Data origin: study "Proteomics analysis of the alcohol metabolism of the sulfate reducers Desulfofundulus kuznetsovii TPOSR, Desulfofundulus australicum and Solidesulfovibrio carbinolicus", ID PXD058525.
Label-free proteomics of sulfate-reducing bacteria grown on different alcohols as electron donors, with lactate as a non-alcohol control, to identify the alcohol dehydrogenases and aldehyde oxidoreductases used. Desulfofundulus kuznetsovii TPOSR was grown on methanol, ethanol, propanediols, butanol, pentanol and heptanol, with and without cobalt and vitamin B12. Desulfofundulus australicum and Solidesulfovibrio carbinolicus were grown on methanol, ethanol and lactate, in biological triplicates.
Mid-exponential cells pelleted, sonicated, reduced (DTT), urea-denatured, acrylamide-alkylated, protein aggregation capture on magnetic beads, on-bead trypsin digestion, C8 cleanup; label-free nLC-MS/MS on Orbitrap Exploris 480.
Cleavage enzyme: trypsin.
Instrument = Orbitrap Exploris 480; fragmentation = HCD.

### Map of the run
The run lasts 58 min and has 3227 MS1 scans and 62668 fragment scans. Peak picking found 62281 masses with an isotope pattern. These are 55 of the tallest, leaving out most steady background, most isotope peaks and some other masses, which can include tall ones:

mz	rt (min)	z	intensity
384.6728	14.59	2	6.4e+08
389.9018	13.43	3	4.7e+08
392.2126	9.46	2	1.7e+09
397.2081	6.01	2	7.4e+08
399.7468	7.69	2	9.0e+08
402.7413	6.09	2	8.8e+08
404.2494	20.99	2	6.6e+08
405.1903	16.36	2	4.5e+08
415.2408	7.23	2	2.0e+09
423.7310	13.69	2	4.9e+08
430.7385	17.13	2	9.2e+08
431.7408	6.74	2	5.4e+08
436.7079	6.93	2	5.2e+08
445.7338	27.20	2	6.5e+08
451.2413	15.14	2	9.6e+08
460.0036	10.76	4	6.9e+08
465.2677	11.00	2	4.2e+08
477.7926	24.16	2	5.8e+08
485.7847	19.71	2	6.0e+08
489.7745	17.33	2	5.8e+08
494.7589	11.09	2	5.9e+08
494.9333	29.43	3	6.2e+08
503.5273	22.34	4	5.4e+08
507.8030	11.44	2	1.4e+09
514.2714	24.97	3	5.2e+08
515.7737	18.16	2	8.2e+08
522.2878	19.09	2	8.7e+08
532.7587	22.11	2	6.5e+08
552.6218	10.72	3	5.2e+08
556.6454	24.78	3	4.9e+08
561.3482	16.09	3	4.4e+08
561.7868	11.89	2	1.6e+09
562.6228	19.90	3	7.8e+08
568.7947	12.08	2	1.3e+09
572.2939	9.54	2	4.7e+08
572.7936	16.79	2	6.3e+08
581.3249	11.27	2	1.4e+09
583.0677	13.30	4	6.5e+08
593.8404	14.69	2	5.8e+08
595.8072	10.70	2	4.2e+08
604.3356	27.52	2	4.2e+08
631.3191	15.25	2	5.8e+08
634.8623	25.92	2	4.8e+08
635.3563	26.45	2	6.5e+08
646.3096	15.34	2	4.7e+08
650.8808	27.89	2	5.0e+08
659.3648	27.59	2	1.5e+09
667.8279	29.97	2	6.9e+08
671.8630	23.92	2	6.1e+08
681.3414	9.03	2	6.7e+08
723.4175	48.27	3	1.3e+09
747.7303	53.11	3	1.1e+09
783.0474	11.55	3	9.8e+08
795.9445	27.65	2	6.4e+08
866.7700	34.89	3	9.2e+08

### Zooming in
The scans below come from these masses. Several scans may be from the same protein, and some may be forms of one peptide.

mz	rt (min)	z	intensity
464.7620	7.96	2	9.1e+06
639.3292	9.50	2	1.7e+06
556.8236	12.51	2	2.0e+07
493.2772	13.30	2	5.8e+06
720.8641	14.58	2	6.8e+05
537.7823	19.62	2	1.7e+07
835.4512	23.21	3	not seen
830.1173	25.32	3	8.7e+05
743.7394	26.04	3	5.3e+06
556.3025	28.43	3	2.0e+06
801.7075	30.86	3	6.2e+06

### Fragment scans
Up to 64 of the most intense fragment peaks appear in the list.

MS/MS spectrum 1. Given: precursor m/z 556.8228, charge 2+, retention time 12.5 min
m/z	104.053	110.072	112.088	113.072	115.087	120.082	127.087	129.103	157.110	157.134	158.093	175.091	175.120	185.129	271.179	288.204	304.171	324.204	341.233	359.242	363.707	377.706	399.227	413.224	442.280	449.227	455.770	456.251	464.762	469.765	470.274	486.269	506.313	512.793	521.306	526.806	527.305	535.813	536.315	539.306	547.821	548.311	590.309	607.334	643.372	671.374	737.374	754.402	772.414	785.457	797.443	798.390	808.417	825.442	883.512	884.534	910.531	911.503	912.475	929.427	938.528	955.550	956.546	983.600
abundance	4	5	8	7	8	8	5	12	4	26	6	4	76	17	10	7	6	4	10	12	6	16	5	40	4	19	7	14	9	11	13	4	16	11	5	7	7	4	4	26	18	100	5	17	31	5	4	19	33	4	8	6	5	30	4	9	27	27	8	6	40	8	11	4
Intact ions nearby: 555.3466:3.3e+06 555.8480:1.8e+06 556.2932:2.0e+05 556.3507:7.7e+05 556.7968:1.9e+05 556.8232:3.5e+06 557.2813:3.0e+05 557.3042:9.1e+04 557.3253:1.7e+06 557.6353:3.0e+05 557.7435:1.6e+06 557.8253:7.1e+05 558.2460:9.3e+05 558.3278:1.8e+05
Top hit: ALREHFAIR, 99%
Peak annotations:
110.072,immonium H
112.088,immonium R-NH3
120.082,immonium F
157.110,y1-H2O
157.134,a2
158.093,y1-NH3
175.120,y1
185.129,b2
271.179,y2-NH3
288.204,y2
304.171,b5++
324.204,b3-NH3
341.233,b3
359.242,y3
377.706,b6++
413.224,b7++
442.280,a4
456.251,y7-NH3++
464.762,y7++
469.765,b8++
470.274,b4
506.313,y4
512.793,y8-NH3++
521.306,y8++
547.821,prec-H2O++
548.311,prec-NH3++
590.309,b5-NH3
607.334,b5
643.372,y5
737.374,b6-NH3
754.402,b6
772.414,y6
797.443,a7
808.417,b7-NH3
825.442,b7
910.531,a8
938.528,b8

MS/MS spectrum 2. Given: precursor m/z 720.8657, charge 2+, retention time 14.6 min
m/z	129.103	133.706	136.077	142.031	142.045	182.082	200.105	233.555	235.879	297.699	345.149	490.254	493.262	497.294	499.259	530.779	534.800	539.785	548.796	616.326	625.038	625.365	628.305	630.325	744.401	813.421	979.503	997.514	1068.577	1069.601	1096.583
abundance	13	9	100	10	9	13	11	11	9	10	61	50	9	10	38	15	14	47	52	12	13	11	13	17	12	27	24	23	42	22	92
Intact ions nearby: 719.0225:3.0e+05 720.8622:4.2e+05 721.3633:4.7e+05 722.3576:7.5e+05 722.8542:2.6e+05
Top hit: RKPDAGTSPSVYY, 80%
Peak annotations:
136.077,immonium Y
182.082,y1
345.149,y2
490.254,b10-H2O++
497.294,b4
499.259,b10++
539.785,b11-H2O++
548.796,b11++
628.305,y5
630.325,b12++
813.421,b8
979.503,b10-H2O
997.514,b10
1096.583,b11

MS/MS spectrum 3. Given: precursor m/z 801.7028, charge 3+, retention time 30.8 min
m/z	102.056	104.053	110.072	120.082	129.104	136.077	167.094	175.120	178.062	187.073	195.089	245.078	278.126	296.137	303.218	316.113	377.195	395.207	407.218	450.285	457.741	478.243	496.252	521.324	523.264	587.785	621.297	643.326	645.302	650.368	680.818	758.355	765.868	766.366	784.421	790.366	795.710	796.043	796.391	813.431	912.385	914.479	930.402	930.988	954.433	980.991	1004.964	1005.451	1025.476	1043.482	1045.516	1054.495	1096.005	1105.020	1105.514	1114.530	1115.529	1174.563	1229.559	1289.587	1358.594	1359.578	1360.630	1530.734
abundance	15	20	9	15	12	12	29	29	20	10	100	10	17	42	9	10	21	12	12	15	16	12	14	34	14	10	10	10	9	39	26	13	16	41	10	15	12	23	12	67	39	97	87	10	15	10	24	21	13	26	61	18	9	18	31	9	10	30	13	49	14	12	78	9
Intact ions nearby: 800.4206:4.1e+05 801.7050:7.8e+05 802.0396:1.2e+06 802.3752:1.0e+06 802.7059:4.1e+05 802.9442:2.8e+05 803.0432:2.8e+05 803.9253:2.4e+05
Top hit: GHTVTFDDGIADEMTYEAFKR, 90%
Peak annotations:
102.056,immonium E
104.053,immonium M
110.072,immonium H
120.082,immonium F
136.077,immonium Y
167.094,a2
175.120,y1
187.073,int. AD
195.089,b2
245.078,int. DE
278.126,b3-H2O
296.137,b3
303.218,y2
377.195,b4-H2O
395.207,b4
407.218,y6++
450.285,y3
457.741,y7++
478.243,b5-H2O
496.252,b5
521.324,y4
523.264,y8++
587.785,y9++
643.326,b6
645.302,y10++
650.368,y5
680.818,y11++
758.355,b7
765.868,y13++
795.710,prec-H2O+++
796.043,prec-NH3+++
813.431,y6
912.385,b9-H2O
914.479,y7
930.402,b9
954.433,y16++
1004.964,y17++
1025.476,b10-H2O
1043.482,b10
1045.516,y8
1054.495,y18++
1096.005,y19-H2O++
1105.020,y19++
1105.514,y19++ isotope
1114.530,b11
1115.529,b11 isotope
1174.563,y9
1229.559,b12
1289.587,y10
1358.594,b13
1360.630,y11
1530.734,y13

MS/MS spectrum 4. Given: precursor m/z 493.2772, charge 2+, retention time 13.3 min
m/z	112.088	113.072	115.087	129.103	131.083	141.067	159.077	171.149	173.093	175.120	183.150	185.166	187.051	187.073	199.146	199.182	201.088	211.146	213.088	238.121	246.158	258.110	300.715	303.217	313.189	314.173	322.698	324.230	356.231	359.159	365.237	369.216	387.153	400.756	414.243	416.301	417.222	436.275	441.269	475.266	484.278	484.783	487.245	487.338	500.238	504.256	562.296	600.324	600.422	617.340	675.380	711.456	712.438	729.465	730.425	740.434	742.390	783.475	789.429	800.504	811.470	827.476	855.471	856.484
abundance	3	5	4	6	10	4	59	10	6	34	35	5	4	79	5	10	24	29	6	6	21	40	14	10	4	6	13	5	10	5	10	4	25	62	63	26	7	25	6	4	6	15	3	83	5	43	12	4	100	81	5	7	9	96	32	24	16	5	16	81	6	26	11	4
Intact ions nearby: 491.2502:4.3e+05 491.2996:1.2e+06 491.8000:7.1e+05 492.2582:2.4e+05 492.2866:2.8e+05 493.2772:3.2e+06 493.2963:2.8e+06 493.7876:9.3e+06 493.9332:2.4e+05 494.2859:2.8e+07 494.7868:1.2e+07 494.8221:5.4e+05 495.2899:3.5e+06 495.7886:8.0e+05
Top hit: GTPLLSQNR, 99%
Peak annotations:
112.088,immonium R-NH3
131.083,a2
141.067,b2-H2O
159.077,b2
175.120,y1
238.121,b3-H2O
324.230,int. PLL
369.216,b4
414.243,y7++
417.222,y3
504.256,y4
617.340,y5
730.425,y6
827.476,y7

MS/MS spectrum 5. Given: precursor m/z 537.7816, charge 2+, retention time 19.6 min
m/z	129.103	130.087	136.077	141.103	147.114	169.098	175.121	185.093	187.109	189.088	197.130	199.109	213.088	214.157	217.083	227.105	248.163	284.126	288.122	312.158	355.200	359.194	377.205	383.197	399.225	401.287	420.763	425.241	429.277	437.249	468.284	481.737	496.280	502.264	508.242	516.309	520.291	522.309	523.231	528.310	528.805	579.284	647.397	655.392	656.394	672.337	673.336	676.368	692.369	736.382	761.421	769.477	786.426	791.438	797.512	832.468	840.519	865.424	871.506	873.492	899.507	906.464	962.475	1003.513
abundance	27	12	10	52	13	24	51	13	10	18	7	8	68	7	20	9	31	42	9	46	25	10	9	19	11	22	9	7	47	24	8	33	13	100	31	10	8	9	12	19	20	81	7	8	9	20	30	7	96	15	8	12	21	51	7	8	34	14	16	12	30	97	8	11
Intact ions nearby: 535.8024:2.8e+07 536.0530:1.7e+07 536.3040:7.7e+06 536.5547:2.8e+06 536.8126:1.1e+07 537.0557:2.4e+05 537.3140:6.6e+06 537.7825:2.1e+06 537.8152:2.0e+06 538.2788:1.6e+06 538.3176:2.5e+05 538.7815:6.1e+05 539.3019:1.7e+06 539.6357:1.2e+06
Top hit: APDVIAMETK, 99%
Peak annotations:
129.103,y1-H2O
130.087,y1-NH3
141.103,a2
147.114,y1
169.098,b2
185.093,int. PD-CO
213.088,int. PD
248.163,y2
284.126,b3
312.158,int. PDV
355.200,a4
359.194,y3-H2O
377.205,y3
383.197,b4
399.225,int. DVIA
425.241,int. PDVI
468.284,a5
496.280,b5
502.264,y9++
508.242,y4
579.284,y5
692.369,y6
791.438,y7
906.464,y8
1003.513,y9

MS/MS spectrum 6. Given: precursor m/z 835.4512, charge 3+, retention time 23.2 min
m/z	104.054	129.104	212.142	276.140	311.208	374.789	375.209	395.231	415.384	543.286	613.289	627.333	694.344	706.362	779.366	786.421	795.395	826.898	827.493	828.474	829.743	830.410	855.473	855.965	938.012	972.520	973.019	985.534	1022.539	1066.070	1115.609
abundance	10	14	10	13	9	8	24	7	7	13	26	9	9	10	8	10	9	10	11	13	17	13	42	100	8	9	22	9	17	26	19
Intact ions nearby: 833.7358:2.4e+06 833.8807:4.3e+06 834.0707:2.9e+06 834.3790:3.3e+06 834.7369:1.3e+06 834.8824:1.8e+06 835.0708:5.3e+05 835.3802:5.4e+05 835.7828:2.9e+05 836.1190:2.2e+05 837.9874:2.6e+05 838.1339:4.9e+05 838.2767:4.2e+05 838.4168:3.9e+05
Top hit: M(ox)KVSVAYPPLSSDKGTPLLSQNR, 60%
Peak annotations:
104.054,immonium M
212.142,b2-CH4SO
276.140,b2
311.208,b3-CH4SO
375.209,b3
395.231,int. PPLS
543.286,b10-NH3++
827.493,y7
855.473,y16++
972.520,y18++
985.534,y9

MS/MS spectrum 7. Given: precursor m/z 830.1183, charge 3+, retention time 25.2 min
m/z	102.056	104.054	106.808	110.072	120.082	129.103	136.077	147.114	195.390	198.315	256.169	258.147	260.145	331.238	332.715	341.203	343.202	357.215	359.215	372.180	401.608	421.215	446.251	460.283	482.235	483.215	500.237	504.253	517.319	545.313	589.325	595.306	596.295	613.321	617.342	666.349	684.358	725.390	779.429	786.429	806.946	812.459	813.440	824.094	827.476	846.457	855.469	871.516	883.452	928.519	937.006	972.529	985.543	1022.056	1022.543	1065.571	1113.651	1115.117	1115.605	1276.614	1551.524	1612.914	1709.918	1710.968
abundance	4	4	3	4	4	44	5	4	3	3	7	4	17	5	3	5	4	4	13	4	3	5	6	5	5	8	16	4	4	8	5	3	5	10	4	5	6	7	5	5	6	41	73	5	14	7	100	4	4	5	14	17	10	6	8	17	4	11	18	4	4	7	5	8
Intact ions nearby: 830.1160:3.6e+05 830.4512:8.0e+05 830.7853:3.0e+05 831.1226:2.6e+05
Compared with scan 4, this peptide measures about 1502.79 Da heavier. Recurring here: that scan's y4, y5 and y7.
Top hit: MKVSVAYPPLSSDKGTPLLSQNR, 99%
Peak annotations:
104.054,immonium M
136.077,immonium Y
258.147,int. SVA
260.145,b2
341.203,b3-H2O
357.215,int. VSVA
359.215,b3
421.215,int. SVAY
446.251,b4
500.237,int. PLSSD
504.253,y4
517.319,a5
545.313,b5
617.342,y5
779.429,b7
806.946,y15++
824.094,prec-H2O+++
827.476,y7
846.457,y16-H2O++
855.469,y16++
928.519,y8
937.006,y17++
972.529,y18++
985.543,y9
1022.056,y19++
1065.571,y20++
1113.651,y10
1115.117,y21++
1709.918,y16

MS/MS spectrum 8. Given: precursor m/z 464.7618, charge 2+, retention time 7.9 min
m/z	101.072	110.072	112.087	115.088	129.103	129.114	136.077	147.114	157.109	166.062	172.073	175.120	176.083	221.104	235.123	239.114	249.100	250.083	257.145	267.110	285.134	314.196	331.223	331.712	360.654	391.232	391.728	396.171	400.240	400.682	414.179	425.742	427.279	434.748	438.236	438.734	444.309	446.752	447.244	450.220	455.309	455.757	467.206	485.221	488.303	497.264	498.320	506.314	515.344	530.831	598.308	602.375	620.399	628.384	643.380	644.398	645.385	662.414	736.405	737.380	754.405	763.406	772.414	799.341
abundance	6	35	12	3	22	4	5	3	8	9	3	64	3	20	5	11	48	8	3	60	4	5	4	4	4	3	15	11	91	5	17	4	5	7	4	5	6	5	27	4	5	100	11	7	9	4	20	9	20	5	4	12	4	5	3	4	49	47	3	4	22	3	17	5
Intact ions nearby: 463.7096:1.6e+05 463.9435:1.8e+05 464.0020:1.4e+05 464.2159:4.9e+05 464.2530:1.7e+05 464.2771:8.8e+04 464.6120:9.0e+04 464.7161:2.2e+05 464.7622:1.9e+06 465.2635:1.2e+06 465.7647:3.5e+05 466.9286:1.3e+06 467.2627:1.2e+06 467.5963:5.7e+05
Top hit: EHFAIRR, 99%
Peak annotations:
110.072,immonium H
112.087,immonium R-NH3
129.114,immonium R
157.109,y1-H2O
175.120,y1
239.114,a2
249.100,b2-H2O
267.110,b2
285.134,int. HF
314.196,y2-NH3
331.223,y2
331.712,y5++
391.728,y6-NH3++
396.171,b3-H2O
400.240,y6++
414.179,b3
427.279,y3-NH3
444.309,y3
455.757,prec-H2O++
467.206,b4-H2O
485.221,b4
488.303,int. FAIR
498.320,y4-NH3
515.344,y4
598.308,b5
645.385,y5-NH3
662.414,y5
737.380,b6-NH3
754.405,b6

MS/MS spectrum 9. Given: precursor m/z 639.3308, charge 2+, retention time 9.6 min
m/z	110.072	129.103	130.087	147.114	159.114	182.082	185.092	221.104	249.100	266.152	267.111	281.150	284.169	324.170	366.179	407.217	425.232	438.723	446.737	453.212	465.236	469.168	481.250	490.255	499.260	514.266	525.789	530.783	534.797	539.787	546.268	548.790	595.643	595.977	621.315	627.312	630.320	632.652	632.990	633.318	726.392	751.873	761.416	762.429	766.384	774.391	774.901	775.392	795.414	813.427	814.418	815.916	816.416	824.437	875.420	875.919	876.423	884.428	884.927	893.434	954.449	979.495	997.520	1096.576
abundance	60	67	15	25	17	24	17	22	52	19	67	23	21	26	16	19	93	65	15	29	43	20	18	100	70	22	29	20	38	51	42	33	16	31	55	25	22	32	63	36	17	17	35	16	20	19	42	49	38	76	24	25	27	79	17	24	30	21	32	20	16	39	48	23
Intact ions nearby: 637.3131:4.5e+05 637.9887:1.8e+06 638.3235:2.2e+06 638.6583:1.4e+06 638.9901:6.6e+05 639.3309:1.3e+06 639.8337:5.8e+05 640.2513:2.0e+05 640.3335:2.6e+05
Top hit: RKPDAGTSPSVY, 50%
Peak annotations:
182.082,y1
281.150,y2
407.217,b8++
446.737,b9-H2O++
465.236,y4
490.255,b10-H2O++
499.260,b10++
539.787,b11-H2O++
548.790,b11++
630.320,prec-H2O++
726.392,b7
795.414,b8-H2O
813.427,b8
979.495,b10-H2O
997.520,b10
1096.576,b11

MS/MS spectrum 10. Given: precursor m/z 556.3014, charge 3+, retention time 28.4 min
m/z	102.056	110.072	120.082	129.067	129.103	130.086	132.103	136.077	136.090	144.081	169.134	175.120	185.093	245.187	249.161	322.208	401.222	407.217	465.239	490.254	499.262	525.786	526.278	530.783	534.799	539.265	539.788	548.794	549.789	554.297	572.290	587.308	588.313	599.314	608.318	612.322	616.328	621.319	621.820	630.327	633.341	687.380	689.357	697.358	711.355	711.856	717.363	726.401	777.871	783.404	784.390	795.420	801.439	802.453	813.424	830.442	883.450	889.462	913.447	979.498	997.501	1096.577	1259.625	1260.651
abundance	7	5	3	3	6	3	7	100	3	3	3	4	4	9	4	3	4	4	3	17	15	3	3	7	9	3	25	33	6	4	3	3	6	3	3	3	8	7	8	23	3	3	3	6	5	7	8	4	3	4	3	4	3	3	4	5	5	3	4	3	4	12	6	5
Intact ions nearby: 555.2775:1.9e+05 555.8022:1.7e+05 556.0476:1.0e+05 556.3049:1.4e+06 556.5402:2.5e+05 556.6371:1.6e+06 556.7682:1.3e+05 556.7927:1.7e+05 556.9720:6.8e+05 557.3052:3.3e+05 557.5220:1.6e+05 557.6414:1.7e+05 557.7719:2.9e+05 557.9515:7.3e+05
Top hit: RKPDAGTSPSVYYIL, 99%
Peak annotations:
129.067,int. AG
132.103,y1
136.077,immonium Y
185.093,int. SP
245.187,y2
407.217,b8++
490.254,b10-H2O++
499.262,b10++
539.788,b11-H2O++
548.794,b11++
608.318,b6-NH3
621.319,b12-H2O++
621.820,b12-NH3++
630.327,b12++
711.856,b13++
726.401,b7
795.420,b8-H2O
813.424,b8
979.498,b10-H2O
997.501,b10
1096.577,b11
1259.625,b12

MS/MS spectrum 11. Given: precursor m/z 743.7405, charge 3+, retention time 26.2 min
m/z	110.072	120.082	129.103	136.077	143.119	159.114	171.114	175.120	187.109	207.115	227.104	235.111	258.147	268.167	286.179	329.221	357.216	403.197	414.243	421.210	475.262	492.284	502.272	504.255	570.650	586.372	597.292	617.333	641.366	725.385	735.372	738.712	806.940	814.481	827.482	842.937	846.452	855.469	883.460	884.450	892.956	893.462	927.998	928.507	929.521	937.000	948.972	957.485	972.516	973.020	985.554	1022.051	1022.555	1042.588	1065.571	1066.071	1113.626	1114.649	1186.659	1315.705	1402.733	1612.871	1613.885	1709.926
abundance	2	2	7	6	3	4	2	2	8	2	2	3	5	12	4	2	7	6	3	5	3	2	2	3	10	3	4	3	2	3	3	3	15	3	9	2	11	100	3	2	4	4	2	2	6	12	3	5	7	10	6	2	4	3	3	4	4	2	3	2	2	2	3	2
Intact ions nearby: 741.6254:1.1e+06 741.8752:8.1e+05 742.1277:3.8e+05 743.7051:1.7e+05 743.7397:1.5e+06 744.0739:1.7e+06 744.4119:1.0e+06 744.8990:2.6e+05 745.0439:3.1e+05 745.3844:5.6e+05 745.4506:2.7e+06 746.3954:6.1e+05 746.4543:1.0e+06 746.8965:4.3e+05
Relative to scan 7, the neutral mass is about 259.13 Da lighter. The peaks in common include that scan's y4, y9, y16, y16++, y17++, y18++, y19++ and y20++. Moved by the same mass: scan 7's b5 to 286.179 (b3 here).
Top hit: VSVAYPPLSSDKGTPLLSQNR, 99%
Peak annotations:
136.077,immonium Y
143.119,int. VA-CO
159.114,a2
171.114,int. VA
175.120,y1
187.109,b2
207.115,int. AY-CO
235.111,int. AY
258.147,int. SVA
268.167,b3-H2O
286.179,b3
329.221,a4
357.216,b4
414.243,y7++
421.210,int. SVAY
502.272,b5-H2O
504.255,y4
597.292,int. PPLSSD
617.333,b6
806.940,b16++
846.452,y16-H2O++
855.469,y16++
927.998,y17-H2O++
928.507,y17-H2O++ isotope
937.000,y17++
972.516,y18++
973.020,y18++ isotope
985.554,y9
1022.051,y19++
1022.555,y19++ isotope
1065.571,y20++
1066.071,y20++ isotope
1315.705,y12
1402.733,b14
1612.871,b16
1613.885,b16 isotope
1709.926,y16

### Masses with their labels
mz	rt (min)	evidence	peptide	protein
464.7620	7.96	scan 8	EHFAIRR	4Fe-4S ferredoxin (A0A4P6HSM4)
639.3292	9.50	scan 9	RKPDAGTSPSVY (uncertain)	4Fe-4S ferredoxin (A0A4P6HSM4), if the peptide is right
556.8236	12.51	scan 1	ALREHFAIR	4Fe-4S ferredoxin (A0A4P6HSM4)
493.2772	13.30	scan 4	GTPLLSQNR	B12-binding domain-containing radical SAM protein (A0A4P6HGX7)
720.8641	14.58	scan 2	RKPDAGTSPSVYY (uncertain)	4Fe-4S ferredoxin (A0A4P6HSM4), if the peptide is right
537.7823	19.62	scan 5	APDVIAMETK	B12-binding domain-containing radical SAM protein (A0A4P6HGX7)
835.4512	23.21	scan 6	M(ox)KVSVAYPPLSSDKGTPLLSQNR (uncertain)	B12-binding domain-containing radical SAM protein (A0A4P6HGX7), if the peptide is right
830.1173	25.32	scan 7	MKVSVAYPPLSSDKGTPLLSQNR	B12-binding domain-containing radical SAM protein (A0A4P6HGX7)
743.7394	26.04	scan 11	VSVAYPPLSSDKGTPLLSQNR	B12-binding domain-containing radical SAM protein (A0A4P6HGX7)
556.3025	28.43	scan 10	RKPDAGTSPSVYYIL	4Fe-4S ferredoxin (A0A4P6HSM4)
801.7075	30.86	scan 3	GHTVTFDDGIADEMTYEAFKR	B12-binding domain-containing radical SAM protein (A0A4P6HGX7)

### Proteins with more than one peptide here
- Scans 1, 8 and 10: 3 peptides of 4Fe-4S ferredoxin (C3Y92_18550, A0A4P6HSM4, Solidesulfovibrio carbinolicus). These scans cover residues 235-258 of its 258 residues. Scans 2 and 9 may belong here too.
- Scans 3, 4, 5, 7 and 11: 5 peptides of B12-binding domain-containing radical SAM protein (C3Y92_03580, A0A4P6HGX7, Solidesulfovibrio carbinolicus). These scans cover residues 1-23, 50-70 and 76-85 of its 491 residues. Scan 6 may belong here too.